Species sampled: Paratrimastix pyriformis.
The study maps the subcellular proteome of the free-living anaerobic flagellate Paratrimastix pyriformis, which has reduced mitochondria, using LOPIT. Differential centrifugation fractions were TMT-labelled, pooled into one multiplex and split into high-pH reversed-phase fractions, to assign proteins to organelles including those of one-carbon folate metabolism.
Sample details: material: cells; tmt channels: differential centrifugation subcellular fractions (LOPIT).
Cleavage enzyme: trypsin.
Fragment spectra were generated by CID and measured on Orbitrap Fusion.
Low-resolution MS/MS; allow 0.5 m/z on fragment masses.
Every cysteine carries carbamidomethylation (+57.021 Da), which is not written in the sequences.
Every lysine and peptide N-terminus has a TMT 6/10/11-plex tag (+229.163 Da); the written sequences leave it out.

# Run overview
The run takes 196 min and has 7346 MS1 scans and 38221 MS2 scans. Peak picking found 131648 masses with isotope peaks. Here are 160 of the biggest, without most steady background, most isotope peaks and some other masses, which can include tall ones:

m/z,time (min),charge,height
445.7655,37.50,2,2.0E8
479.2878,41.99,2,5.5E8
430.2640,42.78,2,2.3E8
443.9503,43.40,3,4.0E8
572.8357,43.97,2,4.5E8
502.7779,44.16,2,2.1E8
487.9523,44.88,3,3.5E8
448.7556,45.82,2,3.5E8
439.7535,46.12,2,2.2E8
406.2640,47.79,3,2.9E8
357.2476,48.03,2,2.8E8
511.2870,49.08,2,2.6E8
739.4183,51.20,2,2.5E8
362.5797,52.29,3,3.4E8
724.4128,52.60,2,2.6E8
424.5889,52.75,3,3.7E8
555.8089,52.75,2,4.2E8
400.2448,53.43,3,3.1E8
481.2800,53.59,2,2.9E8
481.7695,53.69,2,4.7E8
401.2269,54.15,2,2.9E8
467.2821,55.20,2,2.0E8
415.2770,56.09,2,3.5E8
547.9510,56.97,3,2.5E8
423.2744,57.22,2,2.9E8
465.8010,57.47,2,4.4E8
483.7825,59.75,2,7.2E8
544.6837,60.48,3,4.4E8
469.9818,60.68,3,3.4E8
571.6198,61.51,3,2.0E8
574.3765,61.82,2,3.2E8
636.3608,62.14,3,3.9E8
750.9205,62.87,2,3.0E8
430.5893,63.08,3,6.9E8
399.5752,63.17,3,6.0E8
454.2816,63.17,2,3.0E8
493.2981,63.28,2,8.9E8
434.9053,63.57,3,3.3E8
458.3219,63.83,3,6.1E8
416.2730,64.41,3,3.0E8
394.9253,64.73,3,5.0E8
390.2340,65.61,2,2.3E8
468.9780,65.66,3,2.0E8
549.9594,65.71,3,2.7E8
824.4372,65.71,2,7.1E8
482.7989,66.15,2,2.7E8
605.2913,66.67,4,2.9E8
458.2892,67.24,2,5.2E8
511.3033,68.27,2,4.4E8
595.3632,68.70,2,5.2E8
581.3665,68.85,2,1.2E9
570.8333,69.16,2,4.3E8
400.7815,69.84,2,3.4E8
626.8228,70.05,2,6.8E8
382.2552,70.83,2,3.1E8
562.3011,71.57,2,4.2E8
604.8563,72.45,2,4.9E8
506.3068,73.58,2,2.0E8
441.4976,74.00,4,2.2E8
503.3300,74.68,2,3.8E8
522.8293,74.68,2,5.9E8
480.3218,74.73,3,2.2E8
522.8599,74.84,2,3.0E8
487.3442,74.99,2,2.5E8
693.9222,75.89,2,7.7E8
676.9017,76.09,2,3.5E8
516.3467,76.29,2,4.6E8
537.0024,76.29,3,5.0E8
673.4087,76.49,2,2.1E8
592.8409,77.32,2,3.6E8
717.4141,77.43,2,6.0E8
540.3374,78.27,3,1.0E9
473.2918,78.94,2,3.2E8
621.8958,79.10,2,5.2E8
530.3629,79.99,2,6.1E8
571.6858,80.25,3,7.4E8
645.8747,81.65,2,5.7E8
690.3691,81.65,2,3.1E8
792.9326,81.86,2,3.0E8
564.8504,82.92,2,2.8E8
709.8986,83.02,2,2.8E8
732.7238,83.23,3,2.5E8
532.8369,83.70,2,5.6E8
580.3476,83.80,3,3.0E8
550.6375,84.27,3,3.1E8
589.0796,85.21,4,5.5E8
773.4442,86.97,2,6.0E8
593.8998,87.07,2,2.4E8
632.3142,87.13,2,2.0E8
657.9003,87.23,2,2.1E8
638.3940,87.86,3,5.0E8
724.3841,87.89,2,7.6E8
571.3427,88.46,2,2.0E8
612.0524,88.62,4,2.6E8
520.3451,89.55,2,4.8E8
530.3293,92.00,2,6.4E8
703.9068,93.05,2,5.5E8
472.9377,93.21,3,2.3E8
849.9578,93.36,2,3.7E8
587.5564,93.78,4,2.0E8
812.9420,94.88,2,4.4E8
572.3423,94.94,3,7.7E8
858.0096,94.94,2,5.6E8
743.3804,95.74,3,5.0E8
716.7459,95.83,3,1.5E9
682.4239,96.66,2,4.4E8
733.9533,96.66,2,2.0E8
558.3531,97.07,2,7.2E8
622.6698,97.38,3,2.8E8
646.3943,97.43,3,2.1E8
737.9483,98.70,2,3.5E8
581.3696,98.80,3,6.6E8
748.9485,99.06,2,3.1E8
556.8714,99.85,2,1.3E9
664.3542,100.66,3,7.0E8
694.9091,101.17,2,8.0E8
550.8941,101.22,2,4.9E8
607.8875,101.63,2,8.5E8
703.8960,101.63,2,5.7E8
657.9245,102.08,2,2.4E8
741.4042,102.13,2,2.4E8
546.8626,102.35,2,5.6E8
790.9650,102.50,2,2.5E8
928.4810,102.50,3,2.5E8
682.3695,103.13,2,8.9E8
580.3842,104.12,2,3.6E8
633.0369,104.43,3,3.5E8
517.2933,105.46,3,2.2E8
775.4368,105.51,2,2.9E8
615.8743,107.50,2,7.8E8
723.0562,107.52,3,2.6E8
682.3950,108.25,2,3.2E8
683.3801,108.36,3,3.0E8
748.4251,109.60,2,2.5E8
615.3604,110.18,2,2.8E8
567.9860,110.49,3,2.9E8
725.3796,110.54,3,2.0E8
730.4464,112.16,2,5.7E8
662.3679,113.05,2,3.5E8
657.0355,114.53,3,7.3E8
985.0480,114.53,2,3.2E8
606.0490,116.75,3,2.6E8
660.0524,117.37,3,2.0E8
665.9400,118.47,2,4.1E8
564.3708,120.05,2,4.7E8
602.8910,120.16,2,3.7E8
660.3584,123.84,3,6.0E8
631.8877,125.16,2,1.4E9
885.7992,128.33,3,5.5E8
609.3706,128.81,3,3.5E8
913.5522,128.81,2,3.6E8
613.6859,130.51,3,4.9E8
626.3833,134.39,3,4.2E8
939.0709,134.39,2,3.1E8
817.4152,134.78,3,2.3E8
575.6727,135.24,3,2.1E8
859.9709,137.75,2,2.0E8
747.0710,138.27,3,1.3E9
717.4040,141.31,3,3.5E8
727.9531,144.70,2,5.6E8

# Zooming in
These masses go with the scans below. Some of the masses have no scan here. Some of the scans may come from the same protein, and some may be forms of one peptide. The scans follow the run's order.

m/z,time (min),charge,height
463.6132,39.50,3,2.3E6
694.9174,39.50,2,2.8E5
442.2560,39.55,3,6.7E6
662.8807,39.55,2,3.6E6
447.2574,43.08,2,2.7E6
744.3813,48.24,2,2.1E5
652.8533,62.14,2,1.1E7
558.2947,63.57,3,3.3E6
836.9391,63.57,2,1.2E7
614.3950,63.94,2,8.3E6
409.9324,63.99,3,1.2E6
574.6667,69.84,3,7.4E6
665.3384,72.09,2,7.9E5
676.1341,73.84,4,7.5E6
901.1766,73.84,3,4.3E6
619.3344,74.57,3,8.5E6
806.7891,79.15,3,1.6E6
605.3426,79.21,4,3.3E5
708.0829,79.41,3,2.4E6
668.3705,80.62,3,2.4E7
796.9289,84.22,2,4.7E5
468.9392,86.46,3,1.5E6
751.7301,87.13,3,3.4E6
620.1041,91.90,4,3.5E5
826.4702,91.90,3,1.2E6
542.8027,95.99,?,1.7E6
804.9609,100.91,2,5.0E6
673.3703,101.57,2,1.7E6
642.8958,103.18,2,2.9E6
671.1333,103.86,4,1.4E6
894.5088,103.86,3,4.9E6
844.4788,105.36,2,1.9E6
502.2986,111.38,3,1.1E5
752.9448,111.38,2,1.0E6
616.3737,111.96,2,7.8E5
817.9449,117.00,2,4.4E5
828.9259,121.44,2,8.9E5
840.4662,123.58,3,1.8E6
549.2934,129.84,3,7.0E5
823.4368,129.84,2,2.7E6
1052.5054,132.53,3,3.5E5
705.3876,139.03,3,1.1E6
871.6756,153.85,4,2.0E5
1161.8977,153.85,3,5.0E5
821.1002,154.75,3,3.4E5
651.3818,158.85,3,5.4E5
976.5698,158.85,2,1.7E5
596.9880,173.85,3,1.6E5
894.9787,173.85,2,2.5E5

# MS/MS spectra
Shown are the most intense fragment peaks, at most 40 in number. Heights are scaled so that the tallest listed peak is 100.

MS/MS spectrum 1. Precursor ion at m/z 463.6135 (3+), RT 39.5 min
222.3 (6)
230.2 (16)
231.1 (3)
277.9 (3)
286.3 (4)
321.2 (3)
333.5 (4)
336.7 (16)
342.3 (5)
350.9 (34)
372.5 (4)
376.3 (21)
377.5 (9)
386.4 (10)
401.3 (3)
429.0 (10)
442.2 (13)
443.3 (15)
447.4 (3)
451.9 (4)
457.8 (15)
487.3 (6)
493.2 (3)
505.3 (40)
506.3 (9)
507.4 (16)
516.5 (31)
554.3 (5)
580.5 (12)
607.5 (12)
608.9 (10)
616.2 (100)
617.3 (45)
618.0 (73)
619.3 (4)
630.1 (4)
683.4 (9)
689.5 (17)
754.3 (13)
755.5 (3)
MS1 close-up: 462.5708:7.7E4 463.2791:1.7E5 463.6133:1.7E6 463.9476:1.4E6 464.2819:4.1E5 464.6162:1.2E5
Interpretation: GRQEAIEK (98%)
Assigned peaks: b2++ (222.3), b3++ (286.3), b4++ (350.9), y1+ (376.3), b5++ (386.4), b2+ (443.3), precursor-H2O+++ (457.8), y2-H2O+ (487.3), y2+ (505.3), y2+ isotope (506.3), b7++ (507.4), b3-NH3+ (554.3), b4-NH3+ (683.4), y4+ (689.5)

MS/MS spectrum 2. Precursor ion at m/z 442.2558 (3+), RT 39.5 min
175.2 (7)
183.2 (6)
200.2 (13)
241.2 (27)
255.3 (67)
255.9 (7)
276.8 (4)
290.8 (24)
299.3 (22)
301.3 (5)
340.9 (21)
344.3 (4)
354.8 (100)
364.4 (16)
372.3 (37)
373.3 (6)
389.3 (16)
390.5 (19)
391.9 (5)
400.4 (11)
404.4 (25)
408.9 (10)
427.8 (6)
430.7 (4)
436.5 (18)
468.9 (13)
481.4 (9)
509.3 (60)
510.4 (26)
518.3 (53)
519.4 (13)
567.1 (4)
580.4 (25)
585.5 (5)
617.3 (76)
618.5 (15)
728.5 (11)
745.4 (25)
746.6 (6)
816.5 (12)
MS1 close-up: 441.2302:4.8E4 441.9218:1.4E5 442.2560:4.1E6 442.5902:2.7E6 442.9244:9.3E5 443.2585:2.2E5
Interpretation: AAHAQVETLR (99%)
Assigned peaks: y1+ (175.2), b3++ (255.3), b4++ (290.8), b1+ (301.3), a2+ (344.3), b5++ (354.8), y6-H2O++ (364.4), b2+ (372.3), y3+ (389.3), b6++ (404.4), y7++ (408.9), precursor-H2O+++ (436.5), b7++ (468.9), a3+ (481.4), b3+ (509.3), b3+ isotope (510.4), y4+ (518.3), b9-H2O++ (567.1), b4+ (580.4), y5+ (617.3), y5+ isotope (618.5), y6-NH3+ (728.5), y6+ (745.4), y7+ (816.5)

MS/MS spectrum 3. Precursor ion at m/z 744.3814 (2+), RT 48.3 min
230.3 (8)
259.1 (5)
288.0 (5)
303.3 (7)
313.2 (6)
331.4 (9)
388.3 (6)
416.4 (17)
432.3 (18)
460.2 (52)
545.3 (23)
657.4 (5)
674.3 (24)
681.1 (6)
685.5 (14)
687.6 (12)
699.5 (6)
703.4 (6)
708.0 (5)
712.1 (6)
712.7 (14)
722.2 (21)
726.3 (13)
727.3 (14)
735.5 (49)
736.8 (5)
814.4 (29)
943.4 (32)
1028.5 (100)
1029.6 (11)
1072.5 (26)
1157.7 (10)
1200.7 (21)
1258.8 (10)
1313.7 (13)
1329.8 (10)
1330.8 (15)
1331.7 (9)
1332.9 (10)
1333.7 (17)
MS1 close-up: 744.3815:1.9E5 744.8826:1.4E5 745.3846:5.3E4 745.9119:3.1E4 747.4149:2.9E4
Interpretation: TEPQEEEQIR (99%)
Assigned peaks: y2+ (288.0), a1+ (303.3), b1+ (331.4), y3+ (416.4), a2+ (432.3), b2+ (460.2), y4+ (545.3), y5+ (674.3), b4+ (685.5), precursor-H2O++ (735.5), b5+ (814.4), b6+ (943.4), y8+ (1028.5), y8+ isotope (1029.6), b7+ (1072.5), y9+ (1157.7), b8+ (1200.7), b9+ (1313.7)

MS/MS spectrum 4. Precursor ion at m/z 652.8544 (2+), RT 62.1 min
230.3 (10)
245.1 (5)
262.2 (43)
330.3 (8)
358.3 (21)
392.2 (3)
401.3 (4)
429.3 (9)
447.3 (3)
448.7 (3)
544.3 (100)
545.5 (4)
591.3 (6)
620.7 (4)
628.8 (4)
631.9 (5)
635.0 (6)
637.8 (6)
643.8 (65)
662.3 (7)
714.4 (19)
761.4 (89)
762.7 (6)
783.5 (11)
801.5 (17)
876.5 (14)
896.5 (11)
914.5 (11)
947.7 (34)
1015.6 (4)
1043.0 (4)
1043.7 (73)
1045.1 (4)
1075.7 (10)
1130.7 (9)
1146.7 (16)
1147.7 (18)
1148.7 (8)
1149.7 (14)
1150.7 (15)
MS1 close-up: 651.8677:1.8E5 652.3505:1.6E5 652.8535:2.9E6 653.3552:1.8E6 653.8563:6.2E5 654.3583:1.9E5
Interpretation: QADVASLESR (99%)
Assigned peaks: y2-NH3+ (245.1), y2+ (262.2), a1+ (330.3), b1+ (358.3), a2+ (401.3), b2+ (429.3), b3+ (544.3), b3+ isotope (545.5), y5+ (591.3), precursor-H2O++ (643.8), y6+ (662.3), b5+ (714.4), y7+ (761.4), b6-H2O+ (783.5), b6+ (801.5), y8+ (876.5), b7-H2O+ (896.5), b7+ (914.5), y9+ (947.7), a8+ (1015.6), b8+ (1043.7), b9+ (1130.7)

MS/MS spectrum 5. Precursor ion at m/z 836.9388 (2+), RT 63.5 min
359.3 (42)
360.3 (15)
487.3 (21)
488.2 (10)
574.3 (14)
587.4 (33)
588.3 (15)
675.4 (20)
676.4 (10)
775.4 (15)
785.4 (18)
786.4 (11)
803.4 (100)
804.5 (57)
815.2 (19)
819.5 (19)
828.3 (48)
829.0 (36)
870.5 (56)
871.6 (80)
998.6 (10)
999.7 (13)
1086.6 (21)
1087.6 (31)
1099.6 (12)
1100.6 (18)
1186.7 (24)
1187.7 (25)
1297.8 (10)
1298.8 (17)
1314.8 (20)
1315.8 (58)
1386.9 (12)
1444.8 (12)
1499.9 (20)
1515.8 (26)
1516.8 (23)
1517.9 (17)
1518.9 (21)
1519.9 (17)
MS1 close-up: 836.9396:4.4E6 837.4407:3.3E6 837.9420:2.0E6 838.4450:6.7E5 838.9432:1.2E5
Interpretation: EQSTQPGEVEALR (99%)
Assigned peaks: y3+ or b1+ (359.3), b2+ (487.3), b3+ (574.3), y5+ (587.4), y5+ isotope (588.3), b4+ (675.4), b4+ isotope (676.4), a5+ (775.4), b5-H2O+ (785.4), b5+ (803.4), b5+ isotope (804.5), precursor-H2O++ (828.3), y8+ (870.5), y9+ (998.6), b8+ (1086.6), y10+ (1099.6), y11+ (1186.7), y12-NH3+ or b10-NH3+ (1297.8), y12+ or b10+ (1314.8)

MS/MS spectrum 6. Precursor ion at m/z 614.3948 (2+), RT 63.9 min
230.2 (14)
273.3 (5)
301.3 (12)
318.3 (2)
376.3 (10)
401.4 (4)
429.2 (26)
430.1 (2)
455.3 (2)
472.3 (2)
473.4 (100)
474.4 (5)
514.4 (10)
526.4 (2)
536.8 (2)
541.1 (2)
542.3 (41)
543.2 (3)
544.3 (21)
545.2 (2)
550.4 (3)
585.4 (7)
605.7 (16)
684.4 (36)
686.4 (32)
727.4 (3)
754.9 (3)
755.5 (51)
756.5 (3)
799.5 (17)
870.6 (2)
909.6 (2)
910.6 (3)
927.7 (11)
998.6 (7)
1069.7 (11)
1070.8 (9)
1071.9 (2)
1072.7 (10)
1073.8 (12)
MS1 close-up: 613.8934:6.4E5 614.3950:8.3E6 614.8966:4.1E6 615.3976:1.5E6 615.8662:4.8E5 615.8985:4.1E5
Interpretation: AQLAAAPK (99%)
Assigned peaks: a1+ (273.3), b1+ (301.3), y1+ (376.3), a2+ (401.4), b2+ (429.2), b2+ isotope (430.1), y2-H2O+ (455.3), y2+ (473.4), y2+ isotope (474.4), a3+ (514.4), y3-H2O+ (526.4), b3+ (542.3), b3+ isotope (543.2), y3+ (544.3), y3+ isotope (545.2), a4+ (585.4), precursor-H2O++ (605.7), b5+ (684.4), y5+ (686.4), a6+ (727.4), b6+ (755.5), b6+ isotope (756.5), y6+ (799.5), y7-H2O+ (909.6), y7-NH3+ (910.6), y7+ (927.7)

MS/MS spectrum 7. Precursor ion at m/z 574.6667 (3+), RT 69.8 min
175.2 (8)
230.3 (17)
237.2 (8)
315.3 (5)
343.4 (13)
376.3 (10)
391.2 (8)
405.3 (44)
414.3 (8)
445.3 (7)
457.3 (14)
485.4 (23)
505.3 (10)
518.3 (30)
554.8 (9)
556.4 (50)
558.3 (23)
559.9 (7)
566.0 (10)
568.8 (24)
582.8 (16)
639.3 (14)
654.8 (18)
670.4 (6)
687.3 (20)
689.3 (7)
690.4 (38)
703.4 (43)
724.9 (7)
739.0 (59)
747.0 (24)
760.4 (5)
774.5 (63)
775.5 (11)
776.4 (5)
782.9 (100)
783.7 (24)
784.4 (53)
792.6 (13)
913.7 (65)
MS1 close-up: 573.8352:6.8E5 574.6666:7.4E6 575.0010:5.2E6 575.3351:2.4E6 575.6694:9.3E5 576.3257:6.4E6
Interpretation: LAAAPRPEELQAAR (99%)
Assigned peaks: y1+ (175.2), a1+ (315.3), b1+ (343.4), b6++ (405.3), b2+ (414.3), y4+ (445.3), y8++ or a3+ (457.3), b3+ (485.4), b8++ (518.3), b4+ (556.4), y5+ (558.3), precursor-H2O+++ (568.8), b9++ (582.8), b10++ (639.3), y12++ (654.8), y6-NH3+ (670.4), y6+ (687.3), y13++ (690.4), b11++ (703.4), b12++ (739.0), b13++ (774.5), b6-NH3+ (792.6), y8+ (913.7)

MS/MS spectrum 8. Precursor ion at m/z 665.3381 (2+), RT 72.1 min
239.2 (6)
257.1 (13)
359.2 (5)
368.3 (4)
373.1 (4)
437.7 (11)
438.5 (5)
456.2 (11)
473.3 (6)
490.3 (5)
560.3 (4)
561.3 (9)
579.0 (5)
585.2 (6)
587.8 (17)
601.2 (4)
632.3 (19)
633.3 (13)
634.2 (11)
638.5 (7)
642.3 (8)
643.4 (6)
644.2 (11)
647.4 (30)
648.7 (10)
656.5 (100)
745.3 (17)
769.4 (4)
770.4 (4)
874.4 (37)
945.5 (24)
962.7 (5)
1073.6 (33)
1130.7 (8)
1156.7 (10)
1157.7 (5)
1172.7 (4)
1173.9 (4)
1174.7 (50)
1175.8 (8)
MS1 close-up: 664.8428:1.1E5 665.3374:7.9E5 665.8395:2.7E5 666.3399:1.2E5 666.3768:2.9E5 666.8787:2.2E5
Interpretation: EMAALEAQTH (99%)
Assigned peaks: y2-H2O+ (239.2), y2+ (257.1), b1+ (359.2), y3-NH3+ (368.3), y4+ (456.2), b2+ (490.3), b3+ (561.3), y5+ (585.2), b4+ (632.3), precursor-H2O++ (656.5), b5+ (745.3), y7+ (769.4), b6+ (874.4), b7+ (945.5), b8+ (1073.6), b9-H2O+ (1156.7), b9+ (1174.7), b9+ isotope (1175.8)

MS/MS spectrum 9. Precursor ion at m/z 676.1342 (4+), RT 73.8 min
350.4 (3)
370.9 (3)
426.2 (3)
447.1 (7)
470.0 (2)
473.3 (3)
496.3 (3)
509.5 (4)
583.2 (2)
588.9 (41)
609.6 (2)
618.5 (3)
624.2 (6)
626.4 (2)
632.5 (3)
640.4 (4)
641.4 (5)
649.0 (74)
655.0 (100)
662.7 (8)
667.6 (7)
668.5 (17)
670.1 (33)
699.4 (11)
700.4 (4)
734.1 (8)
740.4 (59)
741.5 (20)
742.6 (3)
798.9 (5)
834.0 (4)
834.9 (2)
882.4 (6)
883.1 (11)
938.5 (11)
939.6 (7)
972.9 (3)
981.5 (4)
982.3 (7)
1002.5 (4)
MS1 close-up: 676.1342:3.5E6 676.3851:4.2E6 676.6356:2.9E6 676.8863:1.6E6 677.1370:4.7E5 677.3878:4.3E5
Interpretation: QEPGVPTPAEQPANKPEPK (99%)
Assigned peaks: y2+ (473.3), y12+++ (588.9), b10++ (618.5), b4+ (641.4), y14+++ (655.0), y8++ (670.1), y4+ (699.4), y4+ isotope (700.4), y9++ (734.1), b5+ (740.4), b5+ isotope (741.5), y11++ (834.0), b7+ (938.5), b7+ isotope (939.6), y14++ (981.5)

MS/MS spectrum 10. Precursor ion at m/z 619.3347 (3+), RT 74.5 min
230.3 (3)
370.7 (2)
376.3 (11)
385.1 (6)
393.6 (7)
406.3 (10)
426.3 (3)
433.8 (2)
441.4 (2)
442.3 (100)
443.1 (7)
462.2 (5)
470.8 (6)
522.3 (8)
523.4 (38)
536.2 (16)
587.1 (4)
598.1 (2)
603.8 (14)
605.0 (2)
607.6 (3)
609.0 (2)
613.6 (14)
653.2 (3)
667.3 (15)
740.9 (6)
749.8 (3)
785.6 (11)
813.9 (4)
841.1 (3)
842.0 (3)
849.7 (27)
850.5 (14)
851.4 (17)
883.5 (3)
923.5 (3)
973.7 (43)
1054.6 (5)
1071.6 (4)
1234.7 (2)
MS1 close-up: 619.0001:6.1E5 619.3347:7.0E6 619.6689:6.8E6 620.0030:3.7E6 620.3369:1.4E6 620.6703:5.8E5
Interpretation: GRPNNDGMYVFK (99%)
Assigned peaks: y1+ (376.3), b2-NH3+ (426.3), b6++ (442.3), b7++ (470.8), y2+ (523.4), b8++ (536.2), b9-H2O++ (609.0), precursor-H2O+++ (613.6), b10++ (667.3), b11++ (740.9), y4+ (785.6), b6+ (883.5), b7-NH3+ (923.5), y6+ (973.7), b8-NH3+ (1054.6), b8+ (1071.6), b9+ (1234.7)

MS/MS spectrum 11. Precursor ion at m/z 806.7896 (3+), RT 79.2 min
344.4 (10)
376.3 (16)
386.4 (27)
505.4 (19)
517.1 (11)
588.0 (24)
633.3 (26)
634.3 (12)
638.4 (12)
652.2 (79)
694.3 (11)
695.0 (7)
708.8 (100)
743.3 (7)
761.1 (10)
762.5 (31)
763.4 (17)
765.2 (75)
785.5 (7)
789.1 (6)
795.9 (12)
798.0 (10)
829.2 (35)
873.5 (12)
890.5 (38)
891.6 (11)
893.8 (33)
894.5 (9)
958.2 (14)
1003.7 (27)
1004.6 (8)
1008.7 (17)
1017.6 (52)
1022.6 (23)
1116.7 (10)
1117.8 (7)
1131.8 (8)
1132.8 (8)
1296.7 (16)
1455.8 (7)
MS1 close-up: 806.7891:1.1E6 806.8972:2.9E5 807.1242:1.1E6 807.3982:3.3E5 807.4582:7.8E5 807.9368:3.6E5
Interpretation: RPPPSGPNAAQLLQEQEK (99%)
Assigned peaks: y1+ (376.3), b1+ (386.4), y2+ (505.4), b8++ (517.1), b10++ (588.0), y3+ (633.3), y3+ isotope (634.3), b11++ (652.2), y10++ (694.3), b12++ (708.8), y4+ (762.5), y4+ isotope (763.4), b13++ (765.2), b14++ (829.2), y5-NH3+ (873.5), y5+ (890.5), y5+ isotope (891.6), b15++ (893.8), y6+ (1003.7), y6+ isotope (1004.6), y7+ (1116.7), y7+ isotope (1117.8)

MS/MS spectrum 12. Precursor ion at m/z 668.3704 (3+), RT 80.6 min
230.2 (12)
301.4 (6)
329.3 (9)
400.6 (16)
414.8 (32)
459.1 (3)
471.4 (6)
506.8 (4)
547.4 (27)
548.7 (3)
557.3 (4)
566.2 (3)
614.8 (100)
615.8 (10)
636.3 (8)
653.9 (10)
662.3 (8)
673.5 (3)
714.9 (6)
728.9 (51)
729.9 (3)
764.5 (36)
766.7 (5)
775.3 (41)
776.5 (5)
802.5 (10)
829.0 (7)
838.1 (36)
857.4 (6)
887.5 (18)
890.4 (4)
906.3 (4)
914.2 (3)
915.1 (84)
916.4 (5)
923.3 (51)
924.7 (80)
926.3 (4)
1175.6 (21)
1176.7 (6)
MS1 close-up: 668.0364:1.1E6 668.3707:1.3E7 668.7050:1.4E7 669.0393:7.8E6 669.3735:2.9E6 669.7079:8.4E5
Interpretation: VAAKPSTDVEAWDR (99%)
Assigned peaks: a1+ (301.4), b1+ (329.3), b2+ (400.6), b4++ (414.8), b3+ (471.4), y4+ (547.4), b7-H2O++ (548.7), b7++ (557.3), b8++ (614.8), b10++ (728.9), b11++ (764.5), y6+ (775.3), y6+ isotope (776.5), y12++ (802.5), y13++ (838.1), y7+ (890.4), b13-H2O++ (906.3), b13++ (915.1), y10+ (1175.6), y10+ isotope (1176.7)

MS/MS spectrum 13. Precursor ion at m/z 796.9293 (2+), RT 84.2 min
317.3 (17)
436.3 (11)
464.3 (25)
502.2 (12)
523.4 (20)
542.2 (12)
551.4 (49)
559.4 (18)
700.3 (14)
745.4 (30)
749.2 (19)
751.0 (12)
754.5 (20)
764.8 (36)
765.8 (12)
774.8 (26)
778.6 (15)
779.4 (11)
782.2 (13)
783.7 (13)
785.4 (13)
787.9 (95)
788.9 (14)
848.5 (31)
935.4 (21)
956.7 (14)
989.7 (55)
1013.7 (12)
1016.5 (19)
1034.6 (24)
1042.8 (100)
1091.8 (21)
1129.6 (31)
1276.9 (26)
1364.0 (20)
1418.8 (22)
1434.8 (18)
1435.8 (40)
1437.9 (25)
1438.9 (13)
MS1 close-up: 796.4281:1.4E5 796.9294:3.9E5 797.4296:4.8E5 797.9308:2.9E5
Interpretation: SFSPTVSVGPTER (99%)
Assigned peaks: b1+ (317.3), a2+ (436.3), b2+ (464.3), y4+ (502.2), a3+ (523.4), y5-NH3+ (542.2), b3+ (551.4), y5+ (559.4), y7+ (745.4), precursor-H2O++ (787.9), b6+ (848.5), b7+ (935.4), b8+ (1034.6), y10+ (1042.8), b9+ (1091.8), y11+ (1129.6), y12+ (1276.9), b12+ (1418.8)

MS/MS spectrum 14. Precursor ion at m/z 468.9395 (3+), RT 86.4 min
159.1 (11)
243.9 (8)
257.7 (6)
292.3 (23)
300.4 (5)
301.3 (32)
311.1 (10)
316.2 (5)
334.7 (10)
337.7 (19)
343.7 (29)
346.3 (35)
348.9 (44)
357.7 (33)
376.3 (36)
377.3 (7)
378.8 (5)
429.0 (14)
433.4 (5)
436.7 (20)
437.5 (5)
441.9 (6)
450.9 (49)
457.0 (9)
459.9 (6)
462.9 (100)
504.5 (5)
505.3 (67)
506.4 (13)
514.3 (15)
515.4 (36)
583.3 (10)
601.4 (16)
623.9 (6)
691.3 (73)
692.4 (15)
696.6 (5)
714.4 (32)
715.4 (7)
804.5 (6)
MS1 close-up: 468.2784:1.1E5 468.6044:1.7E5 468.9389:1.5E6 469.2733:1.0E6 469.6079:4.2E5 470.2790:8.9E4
Interpretation: FHSLWEK (99%)
Assigned peaks: imm W (159.1), b2++ (257.7), b3-H2O++ (292.3), b3++ (301.3), y6+++ (343.7), y3++ (346.3), b4-H2O++ (348.9), b4++ (357.7), y1+ (376.3), b5-H2O++ (441.9), b5++ (450.9), precursor-H2O+++ (462.9), y2+ (505.3), y2+ isotope (506.4), b2+ (514.3), b6++ (515.4), b3-H2O+ (583.3), b3+ (601.4), y3+ (691.3), y3+ isotope (692.4), b4+ (714.4), b4+ isotope (715.4), y4+ (804.5)

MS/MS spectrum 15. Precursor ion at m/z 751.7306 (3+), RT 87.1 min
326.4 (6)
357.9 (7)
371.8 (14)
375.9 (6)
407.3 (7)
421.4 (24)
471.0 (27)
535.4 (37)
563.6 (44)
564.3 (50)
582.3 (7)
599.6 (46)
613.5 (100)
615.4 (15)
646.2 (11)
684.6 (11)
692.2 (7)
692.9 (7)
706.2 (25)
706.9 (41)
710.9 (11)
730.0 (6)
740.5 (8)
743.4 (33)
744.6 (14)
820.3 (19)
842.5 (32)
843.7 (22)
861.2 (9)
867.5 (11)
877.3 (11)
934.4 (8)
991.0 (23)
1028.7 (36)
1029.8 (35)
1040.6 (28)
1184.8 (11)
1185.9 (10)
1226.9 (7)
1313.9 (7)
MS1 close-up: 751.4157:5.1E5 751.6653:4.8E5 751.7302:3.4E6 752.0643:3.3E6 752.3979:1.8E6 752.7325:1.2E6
Interpretation: QSHCVVEGVWVQNNIVR (99%)
Assigned peaks: b4++ (371.8), b5++ (421.4), b6++ (471.0), b7++ (535.4), b8++ (563.6), b3+ (582.3), b9++ (613.5), y5+ (615.4), y12++ (706.9), y6+ (743.4), y6+ isotope (744.6), b12++ (820.3), y7+ (842.5), b13++ (877.3), b14++ (934.4), b15++ (991.0), y8+ (1028.7), y10+ (1184.8), y11+ (1313.9)

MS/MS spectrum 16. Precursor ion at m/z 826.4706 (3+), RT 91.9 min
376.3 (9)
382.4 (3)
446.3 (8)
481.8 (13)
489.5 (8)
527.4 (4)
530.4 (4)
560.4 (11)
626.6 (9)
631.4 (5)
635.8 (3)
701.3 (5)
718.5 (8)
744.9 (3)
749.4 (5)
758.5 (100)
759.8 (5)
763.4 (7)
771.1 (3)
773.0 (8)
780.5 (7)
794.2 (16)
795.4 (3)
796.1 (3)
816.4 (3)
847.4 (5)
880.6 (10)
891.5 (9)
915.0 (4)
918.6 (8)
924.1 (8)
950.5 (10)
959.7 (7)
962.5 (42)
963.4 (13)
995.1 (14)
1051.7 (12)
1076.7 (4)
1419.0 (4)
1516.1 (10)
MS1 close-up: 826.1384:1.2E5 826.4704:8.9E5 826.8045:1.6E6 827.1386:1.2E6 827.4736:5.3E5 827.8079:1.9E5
Interpretation: VVVVHQAPPGGMSAAESAALK (99%)
Assigned peaks: y1+ (376.3), b5++ (382.4), b6++ (446.3), b7++ (481.8), y2+ (489.5), b3+ (527.4), b8++ (530.4), y3+ (560.4), b4+ (626.6), y4+ (631.4), b11++ (635.8), y5+ (718.5), b13++ (744.9), y14-H2O++ (749.4), y14++ (758.5), b5+ (763.4), b14++ (780.5), y15++ (794.2), y6+ (847.4), b16++ (880.6), b6+ (891.5), b17-H2O++ (915.0), y7+ (918.6), b17++ (924.1), b18-H2O++ (950.5), b18++ (959.7), b7+ (962.5), b7+ isotope (963.4), b19++ (995.1), b20++ (1051.7), y9+ (1076.7)

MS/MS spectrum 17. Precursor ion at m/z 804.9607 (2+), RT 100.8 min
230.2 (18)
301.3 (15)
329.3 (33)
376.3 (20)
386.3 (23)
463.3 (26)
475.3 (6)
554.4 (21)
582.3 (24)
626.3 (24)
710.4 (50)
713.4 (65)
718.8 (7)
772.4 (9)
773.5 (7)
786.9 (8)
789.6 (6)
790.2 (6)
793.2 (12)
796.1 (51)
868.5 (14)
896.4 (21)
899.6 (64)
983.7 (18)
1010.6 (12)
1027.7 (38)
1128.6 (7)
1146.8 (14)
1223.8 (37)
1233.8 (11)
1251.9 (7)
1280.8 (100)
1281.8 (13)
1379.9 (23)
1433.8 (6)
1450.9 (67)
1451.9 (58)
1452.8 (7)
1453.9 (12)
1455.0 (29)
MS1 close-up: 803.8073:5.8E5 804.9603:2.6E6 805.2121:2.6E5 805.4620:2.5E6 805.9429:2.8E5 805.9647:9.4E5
Interpretation: VGPVQWSYSK (99%)
Assigned peaks: a1+ (301.3), b1+ (329.3), y1+ (376.3), b2+ (386.3), y2+ (463.3), a4+ (554.4), b4+ (582.3), y3+ (626.3), b5+ (710.4), y4+ (713.4), precursor-H2O++ (796.1), a6+ (868.5), b6+ (896.4), y5+ (899.6), b7+ (983.7), y6-NH3+ (1010.6), y6+ (1027.7), b8-H2O+ (1128.6), b8+ (1146.8), y8+ (1223.8), b9+ (1233.8), y9+ (1280.8), y9+ isotope (1281.8)

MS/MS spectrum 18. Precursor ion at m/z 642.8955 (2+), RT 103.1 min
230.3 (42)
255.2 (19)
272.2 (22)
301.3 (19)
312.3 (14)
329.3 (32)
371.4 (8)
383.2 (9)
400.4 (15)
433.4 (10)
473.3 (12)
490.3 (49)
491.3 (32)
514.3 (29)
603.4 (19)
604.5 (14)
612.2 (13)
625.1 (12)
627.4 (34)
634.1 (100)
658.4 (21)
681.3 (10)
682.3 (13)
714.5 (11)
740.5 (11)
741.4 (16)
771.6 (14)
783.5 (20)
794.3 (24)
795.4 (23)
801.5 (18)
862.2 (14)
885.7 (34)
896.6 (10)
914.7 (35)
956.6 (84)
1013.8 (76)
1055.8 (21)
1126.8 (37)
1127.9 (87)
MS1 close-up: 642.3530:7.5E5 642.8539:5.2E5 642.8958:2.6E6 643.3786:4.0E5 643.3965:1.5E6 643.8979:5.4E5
Interpretation: VANISSLVPR (99%)
Assigned peaks: y2-NH3+ (255.2), y2+ (272.2), a1+ (301.3), b1+ (329.3), y3+ (371.4), b2+ (400.4), b3+ (514.3), b4+ (627.4), precursor-H2O++ (634.1), y6+ (658.4), b5+ (714.5), y7+ (771.6), b6-H2O+ (783.5), b6+ (801.5), y8+ (885.7), b7-H2O+ (896.6), b7+ (914.7), y9+ (956.6), b8+ (1013.8)

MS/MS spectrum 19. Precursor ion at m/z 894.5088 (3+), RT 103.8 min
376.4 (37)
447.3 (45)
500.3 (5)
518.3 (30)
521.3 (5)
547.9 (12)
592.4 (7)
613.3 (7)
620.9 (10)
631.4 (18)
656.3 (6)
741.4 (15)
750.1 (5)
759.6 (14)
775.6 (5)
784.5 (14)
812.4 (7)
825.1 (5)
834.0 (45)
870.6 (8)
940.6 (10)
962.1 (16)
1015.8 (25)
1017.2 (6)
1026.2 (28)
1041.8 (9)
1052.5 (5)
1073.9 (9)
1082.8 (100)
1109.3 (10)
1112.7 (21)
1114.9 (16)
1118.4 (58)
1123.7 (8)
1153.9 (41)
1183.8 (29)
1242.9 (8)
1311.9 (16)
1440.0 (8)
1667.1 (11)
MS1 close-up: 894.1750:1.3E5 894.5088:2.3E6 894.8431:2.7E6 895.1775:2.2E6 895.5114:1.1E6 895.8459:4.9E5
Interpretation: LAQAQAQTAAGAQQVQQQLAAK (99%)
Assigned peaks: y1+ (376.4), y2+ (447.3), y3+ (518.3), b8++ (521.3), b10++ (592.4), b11++ (620.9), y4+ (631.4), b12++ (656.3), b5+ or y5-H2O+ (741.4), y12++ (750.1), y5+ (759.6), b14-H2O++ (775.6), b14++ or a6+ (784.5), b15-H2O++ (825.1), b15++ (834.0), y6-NH3+ (870.6), b7+ (940.6), b17++ (962.1), y7+ (1015.8), b18-H2O++ (1017.2), b18++ or y18-H2O++ (1026.2), b8+ (1041.8), b19-H2O++ (1073.9), b19++ (1082.8), b20-H2O++ (1109.3), b9+ (1112.7), y8+ (1114.9), b20++ (1118.4), b21++ (1153.9), b10+ (1183.8), y9+ (1242.9), b12+ (1311.9), b13+ (1440.0), b15+ (1667.1)

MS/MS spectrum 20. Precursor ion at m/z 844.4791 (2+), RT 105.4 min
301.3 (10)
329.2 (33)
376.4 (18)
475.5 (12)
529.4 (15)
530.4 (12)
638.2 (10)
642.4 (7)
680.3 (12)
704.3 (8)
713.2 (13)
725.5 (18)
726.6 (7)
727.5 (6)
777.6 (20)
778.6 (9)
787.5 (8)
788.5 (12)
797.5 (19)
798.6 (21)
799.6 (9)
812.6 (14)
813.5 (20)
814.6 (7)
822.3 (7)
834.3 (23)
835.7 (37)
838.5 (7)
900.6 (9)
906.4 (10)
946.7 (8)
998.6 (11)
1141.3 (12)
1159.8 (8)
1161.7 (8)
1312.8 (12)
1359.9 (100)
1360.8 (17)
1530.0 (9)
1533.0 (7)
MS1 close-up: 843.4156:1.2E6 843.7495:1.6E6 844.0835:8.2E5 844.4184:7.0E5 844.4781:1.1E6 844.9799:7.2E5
Interpretation: VPTYCLSYVK (99%)
Assigned peaks: a1+ (301.3), b1+ (329.2), y1+ (376.4), y2+ (475.5), y3+ (638.2), y9++ (680.3), y4+ (725.5), y4+ isotope (726.6), precursor-H2O++ (835.7), y5+ (838.5), b6-NH3+ (946.7), y6+ (998.6), y7+ (1161.7), b9+ (1312.8), y9+ (1359.9), y9+ isotope (1360.8)

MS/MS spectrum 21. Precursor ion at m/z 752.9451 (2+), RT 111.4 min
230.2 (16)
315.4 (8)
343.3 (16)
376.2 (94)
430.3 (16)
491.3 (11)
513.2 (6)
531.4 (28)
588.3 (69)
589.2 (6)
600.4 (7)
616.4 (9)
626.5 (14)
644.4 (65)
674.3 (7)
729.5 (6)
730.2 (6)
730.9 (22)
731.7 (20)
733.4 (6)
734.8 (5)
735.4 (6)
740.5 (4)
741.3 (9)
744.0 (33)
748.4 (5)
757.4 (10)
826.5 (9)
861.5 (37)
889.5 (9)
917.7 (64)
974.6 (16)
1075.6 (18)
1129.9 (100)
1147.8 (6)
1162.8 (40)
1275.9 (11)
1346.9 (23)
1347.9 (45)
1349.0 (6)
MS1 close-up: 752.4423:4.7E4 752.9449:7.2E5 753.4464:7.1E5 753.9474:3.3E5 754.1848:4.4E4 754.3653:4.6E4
Interpretation: LSTLLCPDK (99%)
Assigned peaks: a1+ (315.4), b1+ (343.3), y1+ (376.2), b2+ (430.3), y2+ (491.3), b3-H2O+ (513.2), b3+ (531.4), y3+ (588.3), y3+ isotope (589.2), a4+ (616.4), b4-H2O+ (626.5), b4+ (644.4), a5+ (729.5), y4-H2O+ (730.2), b5-NH3+ (740.5), precursor-H2O++ (744.0), y4+ (748.4), b5+ (757.4), y5+ (861.5), a6+ (889.5), b6+ (917.7), y6+ (974.6), y7+ (1075.6), b8+ (1129.9), y8+ (1162.8)

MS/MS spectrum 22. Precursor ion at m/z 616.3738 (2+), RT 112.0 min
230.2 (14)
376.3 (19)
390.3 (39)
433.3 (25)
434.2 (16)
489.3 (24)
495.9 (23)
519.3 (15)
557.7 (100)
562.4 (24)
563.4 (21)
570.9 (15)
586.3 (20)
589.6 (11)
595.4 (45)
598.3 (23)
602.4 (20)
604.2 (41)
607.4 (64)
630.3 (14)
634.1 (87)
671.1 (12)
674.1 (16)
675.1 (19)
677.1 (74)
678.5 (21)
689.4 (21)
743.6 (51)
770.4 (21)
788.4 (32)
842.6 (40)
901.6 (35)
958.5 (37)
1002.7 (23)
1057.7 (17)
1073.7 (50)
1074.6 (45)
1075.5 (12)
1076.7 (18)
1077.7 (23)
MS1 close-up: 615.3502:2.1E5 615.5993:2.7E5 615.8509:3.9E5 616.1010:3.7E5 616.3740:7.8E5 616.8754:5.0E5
Interpretation: CVLSVLGVR (99%)
Assigned peaks: b1+ (390.3), b2+ (489.3), b3+ (602.4), precursor-H2O++ (607.4), y6+ (630.3), b4+ (689.4), y7+ (743.6), b5-H2O+ (770.4), b5+ (788.4), y8+ (842.6), b6+ (901.6), b7+ (958.5), b8+ (1057.7)

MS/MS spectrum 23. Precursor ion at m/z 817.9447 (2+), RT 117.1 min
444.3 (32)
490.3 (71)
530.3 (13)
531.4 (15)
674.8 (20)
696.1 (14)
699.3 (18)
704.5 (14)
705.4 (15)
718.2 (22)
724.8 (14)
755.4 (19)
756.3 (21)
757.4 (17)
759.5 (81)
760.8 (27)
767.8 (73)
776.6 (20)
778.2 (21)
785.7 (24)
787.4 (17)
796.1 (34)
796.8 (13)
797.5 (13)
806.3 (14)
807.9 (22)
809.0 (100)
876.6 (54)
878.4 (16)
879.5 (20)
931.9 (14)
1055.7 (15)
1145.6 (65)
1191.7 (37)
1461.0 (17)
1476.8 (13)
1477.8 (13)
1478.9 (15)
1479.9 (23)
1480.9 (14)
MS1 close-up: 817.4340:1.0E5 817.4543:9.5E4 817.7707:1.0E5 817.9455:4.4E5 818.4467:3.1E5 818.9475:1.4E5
Interpretation: VDSLDTAVDTLTR (99%)
Assigned peaks: b2+ (444.3), y4+ (490.3), b3+ (531.4), y6+ (704.5), b5+ (759.5), precursor-H2O++ (809.0), y8+ (876.6), b9+ (1145.6), y11+ (1191.7)

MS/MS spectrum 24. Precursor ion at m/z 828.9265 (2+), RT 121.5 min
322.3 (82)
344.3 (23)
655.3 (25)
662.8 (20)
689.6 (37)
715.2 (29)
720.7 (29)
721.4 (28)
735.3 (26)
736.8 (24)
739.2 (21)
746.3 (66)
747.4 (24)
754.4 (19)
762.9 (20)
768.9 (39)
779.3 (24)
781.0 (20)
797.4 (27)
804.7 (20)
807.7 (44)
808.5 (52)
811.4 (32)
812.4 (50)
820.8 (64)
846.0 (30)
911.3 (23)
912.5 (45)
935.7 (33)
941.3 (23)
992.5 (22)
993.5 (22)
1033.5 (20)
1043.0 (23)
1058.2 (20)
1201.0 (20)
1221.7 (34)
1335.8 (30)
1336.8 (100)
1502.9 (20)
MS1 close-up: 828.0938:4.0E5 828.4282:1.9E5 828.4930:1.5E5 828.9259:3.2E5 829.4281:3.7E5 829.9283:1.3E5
Interpretation: NISSDVFIDDFR (99%)
Assigned peaks: y2+ (322.3), b1+ (344.3), b5+ (746.3), b5+ isotope (747.4), y6+ (812.4), y7+ (911.3), b7+ (992.5), b10+ (1335.8)

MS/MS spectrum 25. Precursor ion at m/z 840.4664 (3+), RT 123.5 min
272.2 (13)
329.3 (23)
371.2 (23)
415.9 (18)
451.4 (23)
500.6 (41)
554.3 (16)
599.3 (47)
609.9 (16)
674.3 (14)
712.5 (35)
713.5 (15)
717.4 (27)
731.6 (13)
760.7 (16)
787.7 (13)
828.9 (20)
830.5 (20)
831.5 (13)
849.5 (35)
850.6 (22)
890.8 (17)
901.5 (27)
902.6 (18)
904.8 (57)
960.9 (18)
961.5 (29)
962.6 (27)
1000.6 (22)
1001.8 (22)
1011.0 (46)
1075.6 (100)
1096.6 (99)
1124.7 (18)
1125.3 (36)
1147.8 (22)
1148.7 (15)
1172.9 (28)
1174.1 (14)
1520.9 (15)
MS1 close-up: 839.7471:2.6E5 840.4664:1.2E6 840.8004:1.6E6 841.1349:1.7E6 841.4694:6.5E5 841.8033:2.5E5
Interpretation: VPQYLAVGDEAGQLHLVEVPR (99%)
Assigned peaks: y2+ (272.2), b1+ (329.3), y3+ (371.2), b5++ (415.9), b6++ (451.4), b3+ (554.3), y5+ (599.3), y11++ (609.9), y12++ (674.3), y6+ (712.5), y6+ isotope (713.5), b4+ (717.4), y14++ (760.7), b5+ (830.5), y7+ (849.5), y7+ isotope (850.6), b6+ (901.5), b6+ isotope (902.6), b15++ (904.8), b16++ (960.9), y8+ (962.6), b7+ (1000.6), b17++ (1011.0), b19++ (1124.7), y10+ (1147.8), y10+ isotope (1148.7)

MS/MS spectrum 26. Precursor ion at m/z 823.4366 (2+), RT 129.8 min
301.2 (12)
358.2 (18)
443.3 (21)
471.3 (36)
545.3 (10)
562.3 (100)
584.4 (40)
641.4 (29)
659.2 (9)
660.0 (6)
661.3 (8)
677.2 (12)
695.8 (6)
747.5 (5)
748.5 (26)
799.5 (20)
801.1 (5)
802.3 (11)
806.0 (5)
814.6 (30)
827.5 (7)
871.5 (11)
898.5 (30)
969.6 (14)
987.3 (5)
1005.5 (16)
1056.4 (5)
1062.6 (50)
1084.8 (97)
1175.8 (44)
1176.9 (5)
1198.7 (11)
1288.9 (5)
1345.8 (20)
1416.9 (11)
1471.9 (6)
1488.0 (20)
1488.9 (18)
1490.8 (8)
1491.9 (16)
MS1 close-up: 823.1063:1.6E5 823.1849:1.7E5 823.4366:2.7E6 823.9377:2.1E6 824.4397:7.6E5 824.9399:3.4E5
Interpretation: AGILGWAADNWSR (99%)
Assigned peaks: b1+ (301.2), b2+ (358.2), a3+ (443.3), b3+ (471.3), y4-NH3+ (545.3), y4+ (562.3), b4+ (584.4), b5+ (641.4), y5-H2O+ (659.2), y5+ (677.2), y6+ (748.5), a6+ (799.5), y7-NH3+ (802.3), precursor-H2O++ (814.6), b6+ (827.5), b7+ (898.5), b8+ (969.6), y8+ (1005.5), y9+ (1062.6), b9+ (1084.8), y10+ (1175.8), y10+ isotope (1176.9), b10+ (1198.7), y12+ (1345.8), b12+ (1471.9)

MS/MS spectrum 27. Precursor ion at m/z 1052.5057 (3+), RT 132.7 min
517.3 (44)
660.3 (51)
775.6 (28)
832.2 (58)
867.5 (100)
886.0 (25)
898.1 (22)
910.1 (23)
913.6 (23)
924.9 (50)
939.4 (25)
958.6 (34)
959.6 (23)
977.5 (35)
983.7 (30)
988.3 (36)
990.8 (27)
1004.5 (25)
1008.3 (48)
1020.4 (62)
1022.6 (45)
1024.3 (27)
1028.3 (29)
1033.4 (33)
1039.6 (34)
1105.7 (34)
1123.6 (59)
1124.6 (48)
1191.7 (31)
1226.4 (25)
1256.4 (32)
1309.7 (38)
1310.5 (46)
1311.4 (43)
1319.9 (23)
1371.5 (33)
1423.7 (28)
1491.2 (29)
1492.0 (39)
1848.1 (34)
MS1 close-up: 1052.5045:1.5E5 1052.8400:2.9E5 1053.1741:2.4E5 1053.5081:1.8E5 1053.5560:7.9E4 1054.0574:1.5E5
Interpretation: QSGSAGPYGADVDDLAISVTCDTETQLR (90%)
Assigned peaks: y4+ (517.3), b5+ (660.3), b14++ (775.6), b15++ (832.2), b16++ (867.5), y16-H2O++ (910.1), b18-H2O++ (958.6), b8+ (977.5), y8-H2O+ (1004.5), b19-H2O++ (1008.3), y8+ (1022.6), b10+ (1105.7), y9+ (1123.6), y9+ isotope (1124.6), y11+ (1309.7), b12+ or b24++ (1319.9), b27++ (1491.2)

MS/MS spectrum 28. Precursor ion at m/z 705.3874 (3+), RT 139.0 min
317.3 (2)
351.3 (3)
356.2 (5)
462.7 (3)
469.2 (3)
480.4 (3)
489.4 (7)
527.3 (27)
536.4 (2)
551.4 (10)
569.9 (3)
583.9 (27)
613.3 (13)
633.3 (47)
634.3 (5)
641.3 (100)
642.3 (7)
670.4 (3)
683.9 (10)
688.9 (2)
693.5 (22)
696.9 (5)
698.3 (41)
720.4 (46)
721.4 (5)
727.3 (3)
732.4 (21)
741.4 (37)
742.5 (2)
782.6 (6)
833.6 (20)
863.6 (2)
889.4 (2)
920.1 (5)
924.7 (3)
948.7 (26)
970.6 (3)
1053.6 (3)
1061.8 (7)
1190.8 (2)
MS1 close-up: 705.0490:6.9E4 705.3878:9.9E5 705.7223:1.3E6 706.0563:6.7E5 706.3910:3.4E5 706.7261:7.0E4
Interpretation: HIAFPEELDLSPFLTR (99%)
Assigned peaks: y5++ (317.3), b6++ (462.7), b2+ (480.4), b7++ (527.3), y4+ (536.4), b3+ (551.4), b8++ (583.9), y5+ (633.3), y5+ isotope (634.3), b9++ (641.3), a4+ (670.4), b10-H2O++ (688.9), b4+ or b10++ (698.3), y6+ (720.4), y6+ isotope (721.4), b11-H2O++ (732.4), b11++ (741.4), y13++ (782.6), y7+ (833.6), b13++ (863.6), b14++ (920.1), b6+ (924.7), y8+ (948.7), b15++ (970.6), b7+ (1053.6), y9+ (1061.8), y10+ (1190.8)

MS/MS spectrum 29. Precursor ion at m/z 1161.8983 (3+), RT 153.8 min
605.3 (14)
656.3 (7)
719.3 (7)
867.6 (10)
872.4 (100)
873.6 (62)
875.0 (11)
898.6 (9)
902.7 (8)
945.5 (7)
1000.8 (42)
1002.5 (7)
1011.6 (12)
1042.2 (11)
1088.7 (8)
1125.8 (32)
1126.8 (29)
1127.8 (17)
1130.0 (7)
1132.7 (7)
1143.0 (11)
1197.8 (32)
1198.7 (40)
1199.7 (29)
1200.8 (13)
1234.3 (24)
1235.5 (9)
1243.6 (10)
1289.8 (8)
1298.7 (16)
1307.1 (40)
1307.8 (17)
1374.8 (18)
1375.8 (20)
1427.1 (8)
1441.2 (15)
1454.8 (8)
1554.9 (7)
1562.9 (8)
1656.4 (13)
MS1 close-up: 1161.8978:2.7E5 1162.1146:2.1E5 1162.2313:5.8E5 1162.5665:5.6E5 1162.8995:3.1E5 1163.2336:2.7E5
Interpretation: ISECPQSGASGASTGLAMFSDSLQPAVMDAIR (90%)
Assigned peaks: y5+ (605.3), b4+ (719.3), y8+ (872.4), y8+ isotope (873.6), b17++ (902.7), y9+ (1000.8), b8+ (1088.7), y24++ (1198.7), y12-NH3+ (1298.7), b12+ (1374.8), b14+ (1562.9)

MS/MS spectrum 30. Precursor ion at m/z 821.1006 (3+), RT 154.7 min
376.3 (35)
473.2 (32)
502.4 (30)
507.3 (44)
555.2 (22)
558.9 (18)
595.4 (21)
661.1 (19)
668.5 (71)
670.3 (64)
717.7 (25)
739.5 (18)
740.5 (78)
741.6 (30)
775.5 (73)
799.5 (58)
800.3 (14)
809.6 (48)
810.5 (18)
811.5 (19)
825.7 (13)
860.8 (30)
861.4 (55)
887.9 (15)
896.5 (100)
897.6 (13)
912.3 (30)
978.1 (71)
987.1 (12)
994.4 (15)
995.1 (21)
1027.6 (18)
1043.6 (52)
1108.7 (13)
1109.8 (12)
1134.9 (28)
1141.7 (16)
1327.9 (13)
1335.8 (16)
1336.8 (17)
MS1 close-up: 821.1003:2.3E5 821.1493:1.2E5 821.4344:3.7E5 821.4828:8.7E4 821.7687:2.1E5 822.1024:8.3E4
Interpretation: HDLPLDTLWNDIEYMK (99%)
Assigned peaks: y1+ (376.3), y2+ (507.3), b8-H2O++ (558.9), b3+ (595.4), b9++ (661.1), y3+ (670.3), b10++ (717.7), b11++ (775.5), y4+ (799.5), y4+ isotope (800.3), b13++ (896.5), b14++ (978.1), y6+ (1027.6), b15++ (1043.6), y7+ (1141.7)

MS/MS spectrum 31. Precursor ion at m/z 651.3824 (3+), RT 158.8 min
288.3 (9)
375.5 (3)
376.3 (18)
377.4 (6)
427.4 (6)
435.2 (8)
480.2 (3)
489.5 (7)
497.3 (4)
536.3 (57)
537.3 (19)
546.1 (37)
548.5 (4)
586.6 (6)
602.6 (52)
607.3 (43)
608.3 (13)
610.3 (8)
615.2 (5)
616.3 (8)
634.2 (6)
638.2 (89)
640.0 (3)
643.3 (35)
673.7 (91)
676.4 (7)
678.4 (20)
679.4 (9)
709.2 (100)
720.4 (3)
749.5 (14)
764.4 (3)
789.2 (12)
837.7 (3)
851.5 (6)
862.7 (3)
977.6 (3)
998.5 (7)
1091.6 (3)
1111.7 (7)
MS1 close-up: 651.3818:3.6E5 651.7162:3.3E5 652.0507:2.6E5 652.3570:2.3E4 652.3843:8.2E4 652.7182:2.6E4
Interpretation: TFEIGSLLLAAACK (99%)
Assigned peaks: y5++ (375.5), y1+ (376.3), y1+ isotope (377.4), b7++ (489.5), y2+ (536.3), y2+ isotope (537.3), b8++ (546.1), b9++ (602.6), y3+ or b3+ (607.3), b10++ (638.2), y11++ or b11++ (673.7), y4+ (678.4), y4+ isotope (679.4), b12++ (709.2), b4+ (720.4), y5+ or a5+ (749.5), b13++ (789.2), b7+ (977.6)

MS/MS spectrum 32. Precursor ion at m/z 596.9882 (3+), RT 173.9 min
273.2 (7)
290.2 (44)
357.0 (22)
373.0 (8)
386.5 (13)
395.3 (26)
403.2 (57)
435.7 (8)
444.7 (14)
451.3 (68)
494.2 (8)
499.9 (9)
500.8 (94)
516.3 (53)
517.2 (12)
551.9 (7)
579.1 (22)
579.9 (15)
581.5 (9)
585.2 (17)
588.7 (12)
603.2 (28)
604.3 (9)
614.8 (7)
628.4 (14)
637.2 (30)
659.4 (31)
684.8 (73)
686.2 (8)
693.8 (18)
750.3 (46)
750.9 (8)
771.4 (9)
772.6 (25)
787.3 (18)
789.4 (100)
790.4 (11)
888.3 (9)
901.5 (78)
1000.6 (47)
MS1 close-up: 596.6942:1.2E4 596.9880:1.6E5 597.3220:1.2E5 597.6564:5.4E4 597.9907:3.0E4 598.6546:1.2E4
Interpretation: ADGWLEVWSLLDR (99%)
Assigned peaks: y2+ (290.2), y6++ (395.3), y3+ (403.2), y7-H2O++ (435.7), y7++ (444.7), b6++ (451.3), b7++ (500.8), y4+ (516.3), y4+ isotope (517.2), y5+ (603.2), y5+ isotope (604.3), b9-H2O++ (628.4), b9++ (637.2), b4+ (659.4), b10-H2O++ (684.8), b10++ (693.8), b11++ (750.3), b5+ (772.6), y6+ (789.4), y6+ isotope (790.4), b6+ (901.5), b7+ (1000.6)

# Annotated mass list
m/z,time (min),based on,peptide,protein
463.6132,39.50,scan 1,GRQEAIEK,Uncharacterized protein (A0ABQ8UGV2)
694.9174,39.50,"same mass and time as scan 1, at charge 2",GRQEAIEK,Uncharacterized protein (A0ABQ8UGV2)
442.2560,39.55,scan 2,AAHAQVETLR,Uncharacterized protein (A0ABQ8UGV2)
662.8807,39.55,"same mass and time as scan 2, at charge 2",AAHAQVETLR,Uncharacterized protein (A0ABQ8UGV2)
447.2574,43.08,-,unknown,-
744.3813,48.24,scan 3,TEPQEEEQIR,Uncharacterized protein (A0ABQ8U828)
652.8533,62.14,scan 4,QADVASLESR,Uncharacterized protein (A0ABQ8UGV2)
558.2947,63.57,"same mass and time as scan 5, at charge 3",EQSTQPGEVEALR,Uncharacterized protein (A0ABQ8UGV2)
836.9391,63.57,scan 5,EQSTQPGEVEALR,Uncharacterized protein (A0ABQ8UGV2)
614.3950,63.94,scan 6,AQLAAAPK,Uncharacterized protein (A0ABQ8UGV2)
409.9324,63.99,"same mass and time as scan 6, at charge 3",AQLAAAPK,Uncharacterized protein (A0ABQ8UGV2)
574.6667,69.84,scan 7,LAAAPRPEELQAAR,Uncharacterized protein (A0ABQ8UGV2)
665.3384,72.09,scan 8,EMAALEAQTH,Uncharacterized protein (A0ABQ8UGV2)
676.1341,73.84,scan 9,QEPGVPTPAEQPANKPEPK,Uncharacterized protein (A0ABQ8U5T1)
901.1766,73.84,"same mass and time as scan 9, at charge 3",QEPGVPTPAEQPANKPEPK,Uncharacterized protein (A0ABQ8U5T1)
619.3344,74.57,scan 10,GRPNNDGMYVFK,Radial spoke head 1 (A0ABQ8UUT9)
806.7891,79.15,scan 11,RPPPSGPNAAQLLQEQEK,Dynein intermediate chain 2 (A0ABQ8UPV8)
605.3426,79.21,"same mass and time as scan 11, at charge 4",RPPPSGPNAAQLLQEQEK,Dynein intermediate chain 2 (A0ABQ8UPV8)
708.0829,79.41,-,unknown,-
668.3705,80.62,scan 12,VAAKPSTDVEAWDR,Uncharacterized protein (A0ABQ8U5T1)
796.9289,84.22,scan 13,SFSPTVSVGPTER,Dynein intermediate chain 2 (A0ABQ8UPV8)
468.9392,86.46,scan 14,FHSLWEK,Mannosyltransferase (A0ABQ8UPK8)
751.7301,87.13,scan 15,QSHCVVEGVWVQNNIVR,Radial spoke head 1 (A0ABQ8UUT9)
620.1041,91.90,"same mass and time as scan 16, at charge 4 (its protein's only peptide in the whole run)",VVVVHQAPPGGMSAAESAALK,PSI domain-containing protein (A0ABQ8UW01) (rests on one peptide)
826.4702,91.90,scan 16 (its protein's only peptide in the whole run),VVVVHQAPPGGMSAAESAALK,PSI domain-containing protein (A0ABQ8UW01) (rests on one peptide)
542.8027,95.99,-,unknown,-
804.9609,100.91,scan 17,VGPVQWSYSK,Mannosyltransferase (A0ABQ8UPK8)
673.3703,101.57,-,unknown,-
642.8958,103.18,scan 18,VANISSLVPR,lipoate--protein ligase (A0ABQ8UK84)
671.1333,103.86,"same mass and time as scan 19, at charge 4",LAQAQAQTAAGAQQVQQQLAAK,Uncharacterized protein (A0ABQ8UGV2)
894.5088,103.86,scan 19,LAQAQAQTAAGAQQVQQQLAAK,Uncharacterized protein (A0ABQ8UGV2)
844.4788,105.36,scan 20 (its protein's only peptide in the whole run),VPTYCLSYVK,Transmembrane 9 superfamily member (A0ABQ8ULA8) (rests on one peptide)
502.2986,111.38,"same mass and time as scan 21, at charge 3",LSTLLCPDK,lipoate--protein ligase (A0ABQ8UK84)
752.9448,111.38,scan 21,LSTLLCPDK,lipoate--protein ligase (A0ABQ8UK84)
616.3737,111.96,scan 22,CVLSVLGVR,Mannosyltransferase (A0ABQ8UPK8)
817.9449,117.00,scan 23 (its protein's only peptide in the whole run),VDSLDTAVDTLTR,Uncharacterized protein (A0ABQ8UPU9) (rests on one peptide)
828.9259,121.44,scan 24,NISSDVFIDDFR,Dynein intermediate chain 2 (A0ABQ8UPV8)
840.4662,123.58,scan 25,VPQYLAVGDEAGQLHLVEVPR,Dynein intermediate chain 2 (A0ABQ8UPV8)
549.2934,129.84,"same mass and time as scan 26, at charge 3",AGILGWAADNWSR,Uncharacterized protein (A0ABQ8UR84)
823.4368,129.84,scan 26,AGILGWAADNWSR,Uncharacterized protein (A0ABQ8UR84)
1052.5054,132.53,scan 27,QSGSAGPYGADVDDLAISVTCDTETQLR,Maltase (A0ABQ8UQU4)
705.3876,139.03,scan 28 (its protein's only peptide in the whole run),HIAFPEELDLSPFLTR,ubiquitinyl hydrolase 1 (A0ABQ8UD28) (rests on one peptide)
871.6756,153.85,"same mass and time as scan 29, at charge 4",ISECPQSGASGASTGLAMFSDSLQPAVMDAIR,lipoate--protein ligase (A0ABQ8UK84)
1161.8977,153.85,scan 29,ISECPQSGASGASTGLAMFSDSLQPAVMDAIR,lipoate--protein ligase (A0ABQ8UK84)
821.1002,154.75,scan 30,HDLPLDTLWNDIEYMK,Maltase (A0ABQ8UQU4)
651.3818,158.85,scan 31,TFEIGSLLLAAACK,Uncharacterized protein (A0ABQ8U828)
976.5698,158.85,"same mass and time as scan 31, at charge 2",TFEIGSLLLAAACK,Uncharacterized protein (A0ABQ8U828)
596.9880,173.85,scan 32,ADGWLEVWSLLDR,Dynein intermediate chain 2 (A0ABQ8UPV8)
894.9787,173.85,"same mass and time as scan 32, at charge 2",ADGWLEVWSLLDR,Dynein intermediate chain 2 (A0ABQ8UPV8)

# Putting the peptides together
- Scans 1, 2, 4, 5, 6, 7, 8 and 19: 8 peptides of Uncharacterized protein (PAPYR_6897, A0ABQ8UGV2). These scans cover residues 1405-1414, 1505-1517, 1539-1548, 1579-1610, 1938-1959 and 1997-2004 of its 2137 residues.
- Scans 3 and 31: 2 peptides of Uncharacterized protein (PAPYR_9567, A0ABQ8U828). These scans cover residues 137-150 and 336-345 of its 358 residues.
- Scans 9 and 12: 2 peptides of Uncharacterized protein (PAPYR_11318, A0ABQ8U5T1). These scans cover residues 3-21 and 58-71 of its 336 residues.
- Scans 10 and 15: 2 peptides of Radial spoke head 1 (PAPYR_1318, A0ABQ8UUT9). These scans cover residues 131-147 and 166-177 of its 283 residues.
- Scans 11, 13, 24, 25 and 32: 5 peptides of Dynein intermediate chain 2 (PAPYR_2224, A0ABQ8UPV8). These scans cover residues 116-127, 344-361, 516-528 and 547-580 of its 670 residues.
- Scans 14, 17 and 22: 3 peptides of Mannosyltransferase (PAPYR_3607, A0ABQ8UPK8). These scans cover residues 414-423 and 483-498 of its 510 residues.
- Scans 18, 21 and 29: 3 peptides of lipoate--protein ligase (PAPYR_4362, A0ABQ8UK84). These scans cover residues 224-232, 247-256 and 344-375 of its 432 residues.
- Scans 27 and 30: 2 peptides of Maltase (PAPYR_2103, A0ABQ8UQU4). These scans cover residues 47-74 and 298-313 of its 1680 residues.